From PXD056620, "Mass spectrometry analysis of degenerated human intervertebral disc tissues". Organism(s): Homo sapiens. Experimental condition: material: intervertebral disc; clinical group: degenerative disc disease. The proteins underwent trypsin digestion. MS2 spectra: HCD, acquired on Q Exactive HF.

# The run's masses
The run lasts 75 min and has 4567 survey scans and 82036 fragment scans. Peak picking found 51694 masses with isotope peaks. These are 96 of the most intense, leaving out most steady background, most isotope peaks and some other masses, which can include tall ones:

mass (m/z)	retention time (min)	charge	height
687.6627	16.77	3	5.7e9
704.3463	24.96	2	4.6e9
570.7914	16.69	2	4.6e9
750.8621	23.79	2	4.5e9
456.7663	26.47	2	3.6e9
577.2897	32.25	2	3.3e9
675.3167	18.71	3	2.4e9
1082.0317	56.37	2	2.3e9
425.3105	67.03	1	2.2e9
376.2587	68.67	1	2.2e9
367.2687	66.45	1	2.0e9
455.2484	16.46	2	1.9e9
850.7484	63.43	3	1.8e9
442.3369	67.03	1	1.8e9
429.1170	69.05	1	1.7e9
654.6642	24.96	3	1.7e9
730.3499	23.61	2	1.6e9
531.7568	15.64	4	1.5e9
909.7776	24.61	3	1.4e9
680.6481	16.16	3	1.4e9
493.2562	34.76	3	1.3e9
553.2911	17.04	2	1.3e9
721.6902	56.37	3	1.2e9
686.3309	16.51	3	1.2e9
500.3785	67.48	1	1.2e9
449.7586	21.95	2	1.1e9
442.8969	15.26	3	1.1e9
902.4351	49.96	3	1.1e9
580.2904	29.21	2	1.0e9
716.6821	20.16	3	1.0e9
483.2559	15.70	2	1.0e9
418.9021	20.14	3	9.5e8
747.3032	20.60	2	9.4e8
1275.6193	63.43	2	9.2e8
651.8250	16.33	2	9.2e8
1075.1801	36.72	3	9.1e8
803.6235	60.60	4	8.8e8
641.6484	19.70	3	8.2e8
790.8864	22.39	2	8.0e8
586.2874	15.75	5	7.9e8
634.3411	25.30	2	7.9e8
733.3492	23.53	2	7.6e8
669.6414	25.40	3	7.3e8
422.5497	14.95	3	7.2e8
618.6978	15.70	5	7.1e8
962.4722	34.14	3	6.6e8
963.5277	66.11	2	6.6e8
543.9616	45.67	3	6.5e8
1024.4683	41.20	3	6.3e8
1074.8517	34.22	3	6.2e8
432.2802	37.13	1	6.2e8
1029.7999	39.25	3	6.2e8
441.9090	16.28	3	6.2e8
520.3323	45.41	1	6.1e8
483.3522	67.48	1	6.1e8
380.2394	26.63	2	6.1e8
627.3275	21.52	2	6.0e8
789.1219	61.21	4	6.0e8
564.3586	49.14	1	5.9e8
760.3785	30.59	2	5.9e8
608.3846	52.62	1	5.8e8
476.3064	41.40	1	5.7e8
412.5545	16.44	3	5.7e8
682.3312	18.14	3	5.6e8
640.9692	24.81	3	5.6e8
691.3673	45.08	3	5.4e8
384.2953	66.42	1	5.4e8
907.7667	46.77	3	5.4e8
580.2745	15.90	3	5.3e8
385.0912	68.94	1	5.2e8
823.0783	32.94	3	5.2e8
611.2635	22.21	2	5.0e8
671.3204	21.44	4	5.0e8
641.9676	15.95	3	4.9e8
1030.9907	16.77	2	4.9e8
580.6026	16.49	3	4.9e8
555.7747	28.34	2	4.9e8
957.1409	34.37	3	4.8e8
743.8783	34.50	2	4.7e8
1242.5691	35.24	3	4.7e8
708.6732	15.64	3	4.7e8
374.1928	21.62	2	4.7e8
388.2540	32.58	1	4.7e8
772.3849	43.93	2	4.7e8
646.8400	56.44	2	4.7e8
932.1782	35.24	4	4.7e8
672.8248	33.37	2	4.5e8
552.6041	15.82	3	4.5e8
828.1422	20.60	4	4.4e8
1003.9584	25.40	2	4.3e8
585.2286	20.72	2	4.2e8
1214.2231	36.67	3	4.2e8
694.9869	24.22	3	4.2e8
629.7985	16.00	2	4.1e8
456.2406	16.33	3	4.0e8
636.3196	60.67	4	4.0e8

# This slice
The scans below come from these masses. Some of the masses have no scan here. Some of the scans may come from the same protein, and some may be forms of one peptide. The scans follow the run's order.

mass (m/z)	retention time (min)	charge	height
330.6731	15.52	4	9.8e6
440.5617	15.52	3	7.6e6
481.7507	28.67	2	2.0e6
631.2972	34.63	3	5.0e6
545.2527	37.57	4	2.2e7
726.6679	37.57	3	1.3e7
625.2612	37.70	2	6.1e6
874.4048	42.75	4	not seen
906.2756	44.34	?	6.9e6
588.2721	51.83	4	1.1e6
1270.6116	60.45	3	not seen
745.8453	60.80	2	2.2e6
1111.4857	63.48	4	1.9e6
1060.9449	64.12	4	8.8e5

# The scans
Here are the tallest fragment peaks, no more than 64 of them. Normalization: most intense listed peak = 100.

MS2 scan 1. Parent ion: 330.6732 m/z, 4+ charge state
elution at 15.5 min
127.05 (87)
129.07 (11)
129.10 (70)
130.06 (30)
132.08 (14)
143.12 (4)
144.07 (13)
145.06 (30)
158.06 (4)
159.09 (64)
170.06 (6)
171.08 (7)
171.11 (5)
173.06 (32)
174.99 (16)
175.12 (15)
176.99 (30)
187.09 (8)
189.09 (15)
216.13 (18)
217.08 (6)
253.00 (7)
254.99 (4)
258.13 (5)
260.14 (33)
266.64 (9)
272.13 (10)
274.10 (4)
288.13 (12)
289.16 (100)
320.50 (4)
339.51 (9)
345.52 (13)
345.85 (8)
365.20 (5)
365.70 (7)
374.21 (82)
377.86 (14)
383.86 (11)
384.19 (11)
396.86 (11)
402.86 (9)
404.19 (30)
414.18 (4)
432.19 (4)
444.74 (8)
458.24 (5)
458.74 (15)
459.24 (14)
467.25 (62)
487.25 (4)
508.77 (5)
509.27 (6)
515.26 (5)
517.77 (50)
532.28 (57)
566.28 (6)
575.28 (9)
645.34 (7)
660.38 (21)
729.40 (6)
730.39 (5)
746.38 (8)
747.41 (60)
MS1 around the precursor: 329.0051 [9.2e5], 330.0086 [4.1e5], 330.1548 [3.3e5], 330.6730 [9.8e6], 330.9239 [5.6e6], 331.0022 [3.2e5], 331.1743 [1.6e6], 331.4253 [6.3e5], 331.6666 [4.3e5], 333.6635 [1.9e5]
Likeliest peptide: IGDTWSKKDNR
Posterior probability: 99%
From: Fibronectin (FN1, P02751)
Peaks accounted for:
a2	143.12
GD-CO internal	145.06
W immonium	159.09
b2	171.11
GD internal	173.06
y1	175.12
DT-CO internal	189.09
SK internal	216.13
DT internal	217.08
y4-NH3(2+)	258.13
TW-CO internal	260.14
y4(2+)	266.64
y2-NH3	272.13
GDT internal	274.10
TW internal	288.13
y2	289.16
y8(3+)	345.52
y6-H2O(2+)	365.20
y6-NH3(2+)	365.70
y6(2+)	374.21
y9(3+)	383.86
y9(3+) isotope	384.19
y10(3+)	402.86
y3	404.19
y7-H2O(2+)	458.24
y7-NH3(2+)	458.74
y7(2+)	467.25
y8-H2O(2+)	508.77
y8-H2O(2+) isotope	509.27
y4-NH3	515.26
y8(2+)	517.77
y4	532.28
y9-H2O(2+)	566.28
y9(2+)	575.28
y5	660.38
y6-H2O	729.40
y6-NH3	730.39
y6	747.41

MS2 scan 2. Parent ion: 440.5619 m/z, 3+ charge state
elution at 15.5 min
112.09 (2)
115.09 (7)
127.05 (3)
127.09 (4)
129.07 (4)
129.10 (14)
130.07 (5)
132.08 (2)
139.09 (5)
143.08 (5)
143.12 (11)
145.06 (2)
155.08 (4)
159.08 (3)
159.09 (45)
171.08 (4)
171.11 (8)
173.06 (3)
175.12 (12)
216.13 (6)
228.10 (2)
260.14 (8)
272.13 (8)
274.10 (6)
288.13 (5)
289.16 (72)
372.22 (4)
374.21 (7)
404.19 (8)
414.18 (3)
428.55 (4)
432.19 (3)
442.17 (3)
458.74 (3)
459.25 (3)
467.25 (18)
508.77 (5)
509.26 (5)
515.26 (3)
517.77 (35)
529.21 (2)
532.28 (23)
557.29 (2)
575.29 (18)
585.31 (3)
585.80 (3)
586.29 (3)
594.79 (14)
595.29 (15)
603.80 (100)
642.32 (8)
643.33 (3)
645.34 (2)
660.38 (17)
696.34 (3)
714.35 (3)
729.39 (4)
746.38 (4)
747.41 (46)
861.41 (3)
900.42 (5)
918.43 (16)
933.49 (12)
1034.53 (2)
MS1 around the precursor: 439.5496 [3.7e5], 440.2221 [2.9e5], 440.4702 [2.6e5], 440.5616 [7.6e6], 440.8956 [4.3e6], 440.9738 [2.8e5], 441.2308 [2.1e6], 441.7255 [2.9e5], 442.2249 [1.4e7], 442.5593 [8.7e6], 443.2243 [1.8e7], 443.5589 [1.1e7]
Same neutral mass as scan 1, in a different charge state and at about the same time. The peaks in common include that scan's y3, y4, y5, y6, y6(2+), y7(2+), y8(2+) and y9(2+).
Likeliest peptide: IGDTWSKKDNR
Posterior probability: 99%
From: Fibronectin (FN1, P02751)
Peaks accounted for:
R-NH3 immonium	112.09
a2	143.12
GD-CO internal	145.06
W immonium	159.09
b2	171.11
GD internal	173.06
y1	175.12
SK internal	216.13
TW-CO internal	260.14
y2-NH3	272.13
GDT internal	274.10
TW internal	288.13
y2	289.16
KKD internal	372.22
y6(2+)	374.21
y3	404.19
y7-NH3(2+)	458.74
y7(2+)	467.25
y8-H2O(2+)	508.77
y8-NH3(2+)	509.26
y4-NH3	515.26
y8(2+)	517.77
y4	532.28
y9(2+)	575.29
y10-H2O(2+)	594.79
y10-NH3(2+)	595.29
y10(2+)	603.80
y5	660.38
y6-H2O	729.39
y6	747.41
y7	933.49
y8	1034.53

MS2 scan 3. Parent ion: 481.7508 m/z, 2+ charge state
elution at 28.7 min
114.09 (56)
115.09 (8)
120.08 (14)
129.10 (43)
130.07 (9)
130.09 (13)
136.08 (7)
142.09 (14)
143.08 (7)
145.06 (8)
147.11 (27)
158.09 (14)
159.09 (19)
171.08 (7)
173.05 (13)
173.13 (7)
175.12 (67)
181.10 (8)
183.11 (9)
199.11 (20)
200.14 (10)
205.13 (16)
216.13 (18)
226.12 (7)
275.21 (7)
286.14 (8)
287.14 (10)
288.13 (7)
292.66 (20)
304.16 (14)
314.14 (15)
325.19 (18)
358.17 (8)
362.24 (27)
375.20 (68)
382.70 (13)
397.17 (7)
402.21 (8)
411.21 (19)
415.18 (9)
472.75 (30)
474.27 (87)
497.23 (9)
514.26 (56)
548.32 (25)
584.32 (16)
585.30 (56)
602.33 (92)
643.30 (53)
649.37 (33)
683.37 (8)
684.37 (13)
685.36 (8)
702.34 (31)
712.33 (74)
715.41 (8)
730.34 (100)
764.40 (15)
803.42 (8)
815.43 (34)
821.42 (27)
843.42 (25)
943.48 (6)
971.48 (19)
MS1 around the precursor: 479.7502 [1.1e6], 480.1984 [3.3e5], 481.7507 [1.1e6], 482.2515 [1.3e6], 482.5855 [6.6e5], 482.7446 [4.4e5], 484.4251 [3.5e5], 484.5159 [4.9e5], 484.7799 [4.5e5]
Likeliest peptide: (fo)-IGDTWSKK
Posterior probability: 85%
From: Fibronectin (FN1, P02751)
Peaks accounted for:
a1	114.09
y1-H2O	129.10
y1-NH3	130.09
b1	142.09
y1	147.11
W immonium	159.09
b2-H2O	181.10
b2	199.11
y2	275.21
a3	286.14
b3	314.14
y5(2+)	325.19
y3	362.24
y6(2+)	382.70
b4-H2O	397.17
y7-H2O(2+)	402.21
y7(2+)	411.21
b4	415.18
precursor-H2O(2+)	472.75
y4	548.32
y5	649.37
y6	764.40
y7	821.42

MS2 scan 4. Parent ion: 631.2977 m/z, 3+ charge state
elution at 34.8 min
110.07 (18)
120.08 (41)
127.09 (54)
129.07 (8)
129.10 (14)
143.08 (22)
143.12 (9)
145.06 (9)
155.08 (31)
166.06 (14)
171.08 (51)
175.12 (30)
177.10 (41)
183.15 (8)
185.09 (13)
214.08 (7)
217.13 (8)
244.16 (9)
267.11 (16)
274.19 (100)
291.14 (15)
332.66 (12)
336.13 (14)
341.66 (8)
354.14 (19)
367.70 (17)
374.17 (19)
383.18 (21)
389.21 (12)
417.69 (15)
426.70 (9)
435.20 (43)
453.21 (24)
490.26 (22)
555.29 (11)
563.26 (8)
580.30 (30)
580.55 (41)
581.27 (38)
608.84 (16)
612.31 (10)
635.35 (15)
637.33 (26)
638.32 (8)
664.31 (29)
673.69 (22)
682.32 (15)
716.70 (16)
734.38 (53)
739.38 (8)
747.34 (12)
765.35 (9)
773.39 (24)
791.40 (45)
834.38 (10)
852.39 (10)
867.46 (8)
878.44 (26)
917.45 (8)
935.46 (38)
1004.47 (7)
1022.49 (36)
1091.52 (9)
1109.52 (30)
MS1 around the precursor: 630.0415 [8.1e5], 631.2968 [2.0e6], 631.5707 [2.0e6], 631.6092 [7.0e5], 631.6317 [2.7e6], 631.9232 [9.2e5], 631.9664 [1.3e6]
Likeliest peptide: (fo)-HTSVQTTSSGSGPFTDVR
Posterior probability: 90%
From: Fibronectin (FN1, P02751)
Peaks accounted for:
H immonium	110.07
F immonium	120.08
GP-CO internal	127.09
SG internal	145.06
GP internal	155.08
b1	166.06
y1	175.12
b2	267.11
y2	274.19
b5(2+)	291.14
b6-H2O(2+)	332.66
b3-H2O	336.13
b6(2+)	341.66
b3	354.14
y6(2+)	367.70
b7-H2O(2+)	383.18
y3	389.21
b8-H2O(2+)	426.70
b4-H2O	435.20
b4	453.21
y4	490.26
b5-H2O	563.26
b5	581.27
y5	637.33
b6-H2O	664.31
b6	682.32
y6	734.38
b7-H2O	765.35
y7-H2O	773.39
y7	791.40
b8-H2O	852.39
y8	878.44
y9-H2O	917.45
y9	935.46
y10-H2O	1004.47
y10	1022.49
y11-H2O	1091.52
y11	1109.52

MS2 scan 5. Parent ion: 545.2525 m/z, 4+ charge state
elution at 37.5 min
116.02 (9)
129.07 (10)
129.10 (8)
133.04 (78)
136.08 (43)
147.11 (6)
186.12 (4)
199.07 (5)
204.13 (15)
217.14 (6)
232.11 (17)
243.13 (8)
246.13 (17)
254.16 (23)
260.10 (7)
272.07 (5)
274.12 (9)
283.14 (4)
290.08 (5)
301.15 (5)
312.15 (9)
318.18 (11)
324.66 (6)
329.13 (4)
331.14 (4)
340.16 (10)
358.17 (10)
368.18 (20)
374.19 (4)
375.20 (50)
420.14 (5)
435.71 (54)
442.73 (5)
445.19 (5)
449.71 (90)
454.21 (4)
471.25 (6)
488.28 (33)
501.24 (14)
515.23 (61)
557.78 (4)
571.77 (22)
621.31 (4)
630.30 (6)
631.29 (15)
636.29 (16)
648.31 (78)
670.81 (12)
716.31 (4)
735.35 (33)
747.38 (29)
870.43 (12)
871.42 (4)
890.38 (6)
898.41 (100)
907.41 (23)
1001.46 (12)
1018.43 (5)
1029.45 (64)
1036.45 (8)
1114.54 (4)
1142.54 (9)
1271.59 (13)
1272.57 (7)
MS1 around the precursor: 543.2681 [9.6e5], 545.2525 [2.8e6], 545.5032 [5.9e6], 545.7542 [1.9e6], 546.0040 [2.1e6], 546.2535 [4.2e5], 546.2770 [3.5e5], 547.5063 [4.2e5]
Likeliest peptide: RPHETGGYMLEC(cam)VC(cam)LGNGK
Posterior probability: 99%
From: Fibronectin (FN1, P02751)
Peaks accounted for:
y1-H2O	129.10
C(cam) immonium	133.04
Y immonium	136.08
y1	147.11
y2-H2O	186.12
y2	204.13
C(cam)V-CO internal	232.11
LE internal	243.13
C(cam)L-CO internal	246.13
b2	254.16
C(cam)V internal	260.10
EC(cam)-H2O internal	272.07
C(cam)L internal	274.12
EC(cam) internal	290.08
y3-NH3	301.15
y3	318.18
y6(2+)	324.66
C(cam)LG internal	331.14
y4-NH3	358.17
b7(2+)	368.18
y4	375.20
C(cam)VC(cam) internal	420.14
b8(2+)	449.71
y8(2+)	454.21
y5-NH3	471.25
y5	488.28
b9(2+)	515.23
b10(2+)	571.77
b5	621.31
y6-NH3	631.29
b11(2+)	636.29
y6	648.31
b12(2+)	716.31
b7	735.35
y7	747.38
y8-NH3	890.38
b8	898.41
y8	907.41
a9	1001.46
y9-H2O	1018.43
b9	1029.45
y9	1036.45
a10	1114.54
b10	1142.54
b11	1271.59

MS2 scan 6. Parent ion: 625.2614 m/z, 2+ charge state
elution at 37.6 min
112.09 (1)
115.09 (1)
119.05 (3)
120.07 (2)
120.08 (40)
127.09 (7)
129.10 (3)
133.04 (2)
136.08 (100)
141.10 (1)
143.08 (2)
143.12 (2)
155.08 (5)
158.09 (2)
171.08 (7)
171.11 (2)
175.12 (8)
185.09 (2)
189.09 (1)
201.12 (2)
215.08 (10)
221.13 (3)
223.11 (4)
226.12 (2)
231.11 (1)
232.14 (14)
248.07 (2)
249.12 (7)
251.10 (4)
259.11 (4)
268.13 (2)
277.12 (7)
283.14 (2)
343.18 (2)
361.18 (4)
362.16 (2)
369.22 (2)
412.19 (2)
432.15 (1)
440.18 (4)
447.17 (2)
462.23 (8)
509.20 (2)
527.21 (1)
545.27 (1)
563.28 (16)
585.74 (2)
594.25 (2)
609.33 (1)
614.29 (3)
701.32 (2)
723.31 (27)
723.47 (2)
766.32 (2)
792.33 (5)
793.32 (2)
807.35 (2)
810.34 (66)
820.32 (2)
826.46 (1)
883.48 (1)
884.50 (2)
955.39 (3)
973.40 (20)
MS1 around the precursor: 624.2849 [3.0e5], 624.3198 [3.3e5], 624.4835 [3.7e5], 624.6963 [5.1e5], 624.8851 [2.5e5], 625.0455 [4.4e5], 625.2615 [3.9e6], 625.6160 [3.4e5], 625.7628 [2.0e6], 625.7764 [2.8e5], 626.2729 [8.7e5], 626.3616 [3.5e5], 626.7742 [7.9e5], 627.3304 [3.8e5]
Likeliest peptide: (fo)-TFYSC(cam)TTEGR
Posterior probability: 90%
From: Fibronectin (FN1, P02751)
Peaks accounted for:
R-NH3 immonium	112.09
F immonium	120.08
C(cam) immonium	133.04
Y immonium	136.08
y1-NH3	158.09
y1	175.12
YS-CO internal	223.11
y2	232.14
SC(cam) internal	248.07
a2	249.12
YS internal	251.10
b2-H2O	259.11
b2	277.12
y3-H2O	343.18
y3	361.18
y6(2+)	362.16
a3	412.19
b3	440.18
y4	462.23
b4-H2O	509.20
b4	527.21
y5-H2O	545.27
y5	563.28
y6	723.31
y7-H2O	792.33
y7-NH3	793.32
y7	810.34
y8-H2O	955.39
y8	973.40

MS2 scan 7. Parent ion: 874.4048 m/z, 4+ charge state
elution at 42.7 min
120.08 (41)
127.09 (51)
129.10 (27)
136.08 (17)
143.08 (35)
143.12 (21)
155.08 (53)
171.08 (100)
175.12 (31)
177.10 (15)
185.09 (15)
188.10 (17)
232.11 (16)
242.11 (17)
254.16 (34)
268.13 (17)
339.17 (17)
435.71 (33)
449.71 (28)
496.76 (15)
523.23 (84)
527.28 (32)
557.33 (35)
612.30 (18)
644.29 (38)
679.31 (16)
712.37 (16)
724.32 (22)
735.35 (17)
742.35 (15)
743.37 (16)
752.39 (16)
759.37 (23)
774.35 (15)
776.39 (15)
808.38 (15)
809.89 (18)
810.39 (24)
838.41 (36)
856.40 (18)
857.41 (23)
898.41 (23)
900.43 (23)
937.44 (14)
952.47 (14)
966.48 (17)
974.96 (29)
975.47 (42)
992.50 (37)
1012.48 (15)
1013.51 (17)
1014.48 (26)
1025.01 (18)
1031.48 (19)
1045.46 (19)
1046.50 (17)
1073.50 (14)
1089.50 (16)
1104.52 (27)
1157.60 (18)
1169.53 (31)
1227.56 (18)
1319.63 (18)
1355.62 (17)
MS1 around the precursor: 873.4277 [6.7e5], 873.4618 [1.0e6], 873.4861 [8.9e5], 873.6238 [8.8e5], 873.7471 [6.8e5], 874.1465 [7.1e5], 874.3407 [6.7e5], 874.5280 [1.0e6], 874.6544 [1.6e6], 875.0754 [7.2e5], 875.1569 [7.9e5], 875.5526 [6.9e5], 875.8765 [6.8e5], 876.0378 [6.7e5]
Against scan 5, the neutral mass is about 1316.61 Da heavier. The peaks in common include that scan's b2, b7, b8 and b8(2+).
Likeliest peptide: RPHETGGYM(ox)LEC(cam)VC(cam)LGN(deam)GKGEWTC(cam)KPIAEK
Posterior probability: 70%
From: Fibronectin (FN1, P02751), if the peptide is right
Peaks accounted for:
y1-H2O	129.10
Y immonium	136.08
b2	254.16
b8(2+)	449.71
b9(2+)	523.23
y5	557.33
b11(2+)	644.29
b12(2+)	724.32
b7	735.35
y13-H2O(2+)	743.37
y13(2+)	752.39
y14(2+)	809.89
y15(2+)	838.41
b8	898.41
y17(2+)	974.96
y17(2+) isotope	975.47
b9	1045.46
y19(2+)	1104.52

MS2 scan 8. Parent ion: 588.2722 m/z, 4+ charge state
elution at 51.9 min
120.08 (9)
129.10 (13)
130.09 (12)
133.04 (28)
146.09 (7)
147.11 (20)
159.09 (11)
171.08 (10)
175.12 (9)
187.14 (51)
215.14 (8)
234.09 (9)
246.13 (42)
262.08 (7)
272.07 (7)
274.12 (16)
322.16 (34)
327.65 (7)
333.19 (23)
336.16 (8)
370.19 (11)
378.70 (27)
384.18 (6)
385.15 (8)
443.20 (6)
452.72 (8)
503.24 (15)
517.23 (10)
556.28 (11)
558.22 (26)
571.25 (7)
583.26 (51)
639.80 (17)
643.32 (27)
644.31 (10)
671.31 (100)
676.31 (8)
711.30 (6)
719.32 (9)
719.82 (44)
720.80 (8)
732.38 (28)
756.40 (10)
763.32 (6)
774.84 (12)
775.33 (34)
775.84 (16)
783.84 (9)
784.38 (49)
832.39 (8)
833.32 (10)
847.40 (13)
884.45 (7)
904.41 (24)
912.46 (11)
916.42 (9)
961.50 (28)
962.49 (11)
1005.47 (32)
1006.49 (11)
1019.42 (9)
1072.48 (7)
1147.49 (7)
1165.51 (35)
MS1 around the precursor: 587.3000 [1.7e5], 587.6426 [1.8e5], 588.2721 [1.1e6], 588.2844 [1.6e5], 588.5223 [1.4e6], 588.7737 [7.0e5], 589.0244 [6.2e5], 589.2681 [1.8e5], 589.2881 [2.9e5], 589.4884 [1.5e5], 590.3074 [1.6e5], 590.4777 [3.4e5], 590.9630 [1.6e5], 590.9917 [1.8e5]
Likeliest peptide: DNRGN(deam)LLQC(cam)IC(cam)TGN(deam)GRGEWK
Posterior probability: 80%
Next best: DN(deam)RGNLLQC(cam)IC(cam)TGN(deam)GRGEWK, probability 20%
From: Fibronectin (FN1, P02751)
Peaks accounted for, taking the likeliest candidate:
y1-H2O	129.10
y1-NH3	130.09
C(cam) immonium	133.04
y1	147.11
W immonium	159.09
C(cam)I-CO internal	246.13
C(cam)I internal	274.12
b6-NH3(2+)	327.65
y2	333.19
b6(2+)	336.16
b4	443.20
y8(2+)	452.72
y9(2+)	503.24
b5	558.22
y10(2+)	583.26
y11(2+)	639.80
a6	643.32
b6	671.31
y12-NH3(2+)	711.30
y12(2+)	719.82
y6	732.38
a7	756.40
y13-H2O(2+)	774.84
y13-NH3(2+)	775.33
y13(2+)	783.84
b7	784.38
y7	847.40
a8	884.45
y8	904.41
b8	912.46
b16(2+)	916.42
y9	1005.47
b9	1072.48
y10-H2O	1147.49
y10	1165.51

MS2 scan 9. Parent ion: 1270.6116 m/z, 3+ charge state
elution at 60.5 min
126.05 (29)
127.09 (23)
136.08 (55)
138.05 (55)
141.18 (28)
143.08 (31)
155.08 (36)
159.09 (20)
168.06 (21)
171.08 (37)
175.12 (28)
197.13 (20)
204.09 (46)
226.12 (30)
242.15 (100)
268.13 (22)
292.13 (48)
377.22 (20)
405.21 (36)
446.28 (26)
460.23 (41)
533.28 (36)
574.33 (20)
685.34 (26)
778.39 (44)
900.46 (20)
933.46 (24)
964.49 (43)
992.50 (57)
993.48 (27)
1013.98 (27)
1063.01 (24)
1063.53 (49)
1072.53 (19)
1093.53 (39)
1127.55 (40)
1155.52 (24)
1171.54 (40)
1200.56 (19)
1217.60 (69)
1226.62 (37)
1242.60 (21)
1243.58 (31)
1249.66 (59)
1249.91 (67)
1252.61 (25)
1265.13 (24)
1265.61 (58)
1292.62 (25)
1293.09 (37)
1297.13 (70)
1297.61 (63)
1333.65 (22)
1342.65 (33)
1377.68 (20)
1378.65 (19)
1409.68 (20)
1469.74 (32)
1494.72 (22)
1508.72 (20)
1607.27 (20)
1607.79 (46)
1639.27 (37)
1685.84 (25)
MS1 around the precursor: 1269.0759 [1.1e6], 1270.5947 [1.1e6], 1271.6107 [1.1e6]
Likeliest peptide: AAVYQPQPHPQPPPYGHC(cam)VTDSGVVYSVGM(ox)QWLK
Posterior probability: 90%
From: Fibronectin (FN1, P02751)
Peaks accounted for:
Y immonium	136.08
b2	143.08
W immonium	159.09
QP internal	226.12
b3	242.15
YQ internal	292.13
a4	377.22
b4	405.21
y3	446.28
PQPH internal	460.23
b5	533.28
y4	574.33
PQPHPQ internal	685.34
y6	778.39
b17(2+)	933.46
y8	964.49
b9	992.50
b19(2+)	1063.01
b10-NH3	1072.53
y9	1127.55
b11-NH3	1200.56
b11	1217.60
y10	1226.62
b24(2+)	1292.62
y23(2+)	1297.13
b12-NH3	1297.61
b25-NH3(2+)	1333.65
y25-CH4SO(2+)	1377.68
y25(2+)	1409.68
y13	1469.74
y29(2+)	1639.27
y15	1685.84

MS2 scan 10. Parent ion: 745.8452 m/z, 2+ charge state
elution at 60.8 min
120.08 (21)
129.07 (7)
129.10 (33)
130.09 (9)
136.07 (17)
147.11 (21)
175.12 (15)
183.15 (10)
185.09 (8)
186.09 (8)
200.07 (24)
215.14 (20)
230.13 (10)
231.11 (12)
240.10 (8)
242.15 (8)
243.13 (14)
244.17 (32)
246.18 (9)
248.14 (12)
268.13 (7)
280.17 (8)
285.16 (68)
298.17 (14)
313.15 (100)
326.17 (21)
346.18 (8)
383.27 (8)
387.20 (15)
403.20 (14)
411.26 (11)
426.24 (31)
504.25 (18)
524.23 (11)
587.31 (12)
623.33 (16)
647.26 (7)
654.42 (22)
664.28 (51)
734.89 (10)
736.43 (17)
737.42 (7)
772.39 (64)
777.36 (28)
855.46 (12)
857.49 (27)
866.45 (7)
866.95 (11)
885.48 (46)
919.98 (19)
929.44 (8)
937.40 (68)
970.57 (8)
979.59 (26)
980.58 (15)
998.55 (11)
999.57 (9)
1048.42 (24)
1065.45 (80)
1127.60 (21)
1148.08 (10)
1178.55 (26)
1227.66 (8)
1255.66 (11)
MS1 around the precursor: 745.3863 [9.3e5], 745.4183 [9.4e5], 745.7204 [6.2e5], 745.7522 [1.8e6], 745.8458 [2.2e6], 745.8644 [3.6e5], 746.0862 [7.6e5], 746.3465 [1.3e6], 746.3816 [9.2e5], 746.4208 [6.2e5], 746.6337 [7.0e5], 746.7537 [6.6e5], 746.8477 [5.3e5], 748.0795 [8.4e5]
Likeliest peptide: (fo)-GNLLQC(cam)IC(cam)TGNGR
Posterior probability: 90%
From: Fibronectin (FN1, P02751)
Peaks accounted for:
y1	175.12
b2	200.07
LQ internal	242.15
a3	285.16
b3	313.15
y3	346.18
y4	403.20
b4	426.24
y5	504.25
y9-H2O(2+)	524.23
y6-NH3	647.26
y6	664.28
y7	777.36
y8	937.40
y9-NH3	1048.42
y9	1065.45
y10	1178.55

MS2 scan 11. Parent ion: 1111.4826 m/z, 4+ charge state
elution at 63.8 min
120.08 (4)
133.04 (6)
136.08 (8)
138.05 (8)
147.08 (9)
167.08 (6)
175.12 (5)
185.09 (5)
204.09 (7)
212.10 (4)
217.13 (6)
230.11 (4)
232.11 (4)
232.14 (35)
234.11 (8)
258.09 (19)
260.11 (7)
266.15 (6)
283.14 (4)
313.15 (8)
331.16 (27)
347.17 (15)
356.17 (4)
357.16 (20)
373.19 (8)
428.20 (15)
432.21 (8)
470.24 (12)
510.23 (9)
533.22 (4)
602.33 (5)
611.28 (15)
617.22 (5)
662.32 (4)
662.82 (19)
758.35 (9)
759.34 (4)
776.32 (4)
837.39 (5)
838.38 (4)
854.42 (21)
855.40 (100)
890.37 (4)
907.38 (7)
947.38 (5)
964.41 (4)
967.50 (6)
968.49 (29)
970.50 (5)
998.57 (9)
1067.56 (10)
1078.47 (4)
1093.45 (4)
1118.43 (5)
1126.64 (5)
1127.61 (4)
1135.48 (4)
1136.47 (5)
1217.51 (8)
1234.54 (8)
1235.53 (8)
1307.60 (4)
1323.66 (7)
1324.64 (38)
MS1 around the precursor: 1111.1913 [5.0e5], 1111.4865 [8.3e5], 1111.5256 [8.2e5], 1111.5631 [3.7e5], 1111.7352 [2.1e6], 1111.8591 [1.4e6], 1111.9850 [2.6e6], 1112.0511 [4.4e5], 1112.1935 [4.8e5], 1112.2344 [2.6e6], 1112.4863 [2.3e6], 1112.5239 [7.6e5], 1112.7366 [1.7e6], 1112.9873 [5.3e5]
Likeliest peptide: QMLC(cam)TC(cam)LGNGVSC(cam)QETAVTQTYGGNSN(deam)GEPC(cam)VLPFTYN(deam)GR
Posterior probability: 50%
Next best: QMLC(cam)TC(cam)LGNGVSC(cam)QETAVTQTYGGN(deam)SNGEPC(cam)VLPFTYN(deam)GR, probability 10%
From: Fibronectin (FN1, P02751), if the peptide is right
Peaks accounted for, taking the likeliest candidate:
F immonium	120.08
C(cam) immonium	133.04
Y immonium	136.08
y1	175.12
TQ-H2O internal	212.10
TQ internal	230.11
a2	232.11
y2	232.14
PC(cam) internal	258.09
b2	260.11
TQT-H2O internal	313.15
TQT internal	331.16
y3	347.17
b3-NH3	356.17
PC(cam)V internal	357.16
b3	373.19
y7(2+)	428.20
PC(cam)VL internal	470.24
y4	510.23
b4	533.22
y5	611.28
y11(2+)	662.82
y6	758.35
y7-H2O	837.39
y7-NH3	838.38
y7	855.40
b7-NH3	890.37
b7	907.38
b8-NH3	947.38
b8	964.41
y8	968.49
y9	1067.56
b10-NH3	1118.43
b10	1135.48
b10 isotope	1136.47
b11	1234.54
b11 isotope	1235.53
y11-NH3	1307.60
y11	1324.64

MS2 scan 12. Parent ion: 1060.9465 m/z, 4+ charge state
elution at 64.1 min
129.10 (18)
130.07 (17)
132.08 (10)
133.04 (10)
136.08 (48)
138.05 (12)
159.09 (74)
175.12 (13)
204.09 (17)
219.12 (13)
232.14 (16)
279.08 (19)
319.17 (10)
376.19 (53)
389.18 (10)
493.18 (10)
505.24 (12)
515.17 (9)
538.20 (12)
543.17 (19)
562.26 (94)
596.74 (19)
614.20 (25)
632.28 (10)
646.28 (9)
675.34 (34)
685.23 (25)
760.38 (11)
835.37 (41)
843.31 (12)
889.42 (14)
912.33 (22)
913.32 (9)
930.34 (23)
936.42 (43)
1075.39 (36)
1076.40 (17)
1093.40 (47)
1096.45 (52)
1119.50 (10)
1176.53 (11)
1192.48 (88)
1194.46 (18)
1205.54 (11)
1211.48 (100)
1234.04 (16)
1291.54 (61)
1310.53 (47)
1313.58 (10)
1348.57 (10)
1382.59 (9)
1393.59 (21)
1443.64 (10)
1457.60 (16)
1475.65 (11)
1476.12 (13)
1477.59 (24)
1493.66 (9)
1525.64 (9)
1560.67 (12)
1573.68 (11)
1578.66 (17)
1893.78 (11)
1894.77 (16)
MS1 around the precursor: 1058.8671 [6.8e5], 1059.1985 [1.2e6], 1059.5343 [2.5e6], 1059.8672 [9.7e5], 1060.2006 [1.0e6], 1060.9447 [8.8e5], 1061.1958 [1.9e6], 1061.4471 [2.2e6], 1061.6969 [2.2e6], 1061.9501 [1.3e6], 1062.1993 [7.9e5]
Likeliest peptide: C(pyrocam)FDHAAGTSYVVGETWEKPYQGWMM(ox)VDC(cam)TC(cam)LGEGSGR
Posterior probability: 40%
Next best: C(pyrocam)FDHAAGTSYVVGETWEKPYQGWM(ox)MVDC(cam)TC(cam)LGEGSGR, probability 20%; C(pyrocam)FDHAAGTSYVVGETWEKPYQGW(ox)MMVDC(cam)TC(cam)LGEGSGR, probability 10%
From: Fibronectin (FN1, P02751), if the peptide is right
Peaks accounted for, taking the likeliest candidate:
C(cam) immonium	133.04
Y immonium	136.08
W immonium	159.09
y1	175.12
y2	232.14
MM(ox) internal	279.08
y3	319.17
y4	376.19
PYQ internal	389.18
MM(ox)VD internal	493.18
y5	505.24
a4	515.17
b10-H2O(2+)	538.20
b4	543.17
y6	562.26
b11(2+)	596.74
b5	614.20
PYQGW internal	632.28
b12(2+)	646.28
y7	675.34
b6	685.23
y8	835.37
b8	843.31
b9-H2O	912.33
b9	930.34
y9	936.42
b10-H2O	1075.39
b10	1093.40
y10	1096.45
b11	1192.48
y11-NH3	1194.46
b21(2+)	1205.54
y11	1211.48
b22(2+)	1234.04
b12	1291.54
y12	1310.53
b13	1348.57
y23(2+)	1382.59
y13-CH4SO	1393.59
y13	1457.60
b14	1477.59
b15	1578.66
b17	1893.78
b17 isotope	1894.77

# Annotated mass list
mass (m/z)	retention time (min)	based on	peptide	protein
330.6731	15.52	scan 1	IGDTWSKKDNR	FN1
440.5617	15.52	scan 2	IGDTWSKKDNR	FN1
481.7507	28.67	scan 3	(fo)-IGDTWSKK	FN1
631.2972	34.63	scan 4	(fo)-HTSVQTTSSGSGPFTDVR	FN1
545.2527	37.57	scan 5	RPHETGGYMLEC(cam)VC(cam)LGNGK	FN1
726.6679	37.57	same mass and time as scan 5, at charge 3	RPHETGGYMLEC(cam)VC(cam)LGNGK	FN1
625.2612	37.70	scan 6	(fo)-TFYSC(cam)TTEGR	FN1
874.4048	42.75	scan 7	RPHETGGYM(ox)LEC(cam)VC(cam)LGN(deam)GKGEWTC(cam)KPIAEK (uncertain)	FN1, if the peptide is right
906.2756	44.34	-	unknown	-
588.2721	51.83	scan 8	DNRGN(deam)LLQC(cam)IC(cam)TGN(deam)GRGEWK (site uncertain)	FN1
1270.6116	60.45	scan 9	AAVYQPQPHPQPPPYGHC(cam)VTDSGVVYSVGM(ox)QWLK	FN1
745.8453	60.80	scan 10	(fo)-GNLLQC(cam)IC(cam)TGNGR	FN1
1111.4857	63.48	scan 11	QMLC(cam)TC(cam)LGNGVSC(cam)QETAVTQTYGGNSN(deam)GEPC(cam)VLPFTYN(deam)GR (uncertain)	FN1, if the peptide is right
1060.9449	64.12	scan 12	C(pyrocam)FDHAAGTSYVVGETWEKPYQGWMM(ox)VDC(cam)TC(cam)LGEGSGR (only a guess)	FN1, if the peptide is right

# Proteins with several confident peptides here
- Scans 1, 2, 3, 4, 5, 6, 8, 9 and 10: 8 peptides of Fibronectin (FN1, P02751). These scans cover residues 156-174, 242-269, 273-324 and 370-379 of its 2477 residues. Scans 7, 11 and 12 may belong here too.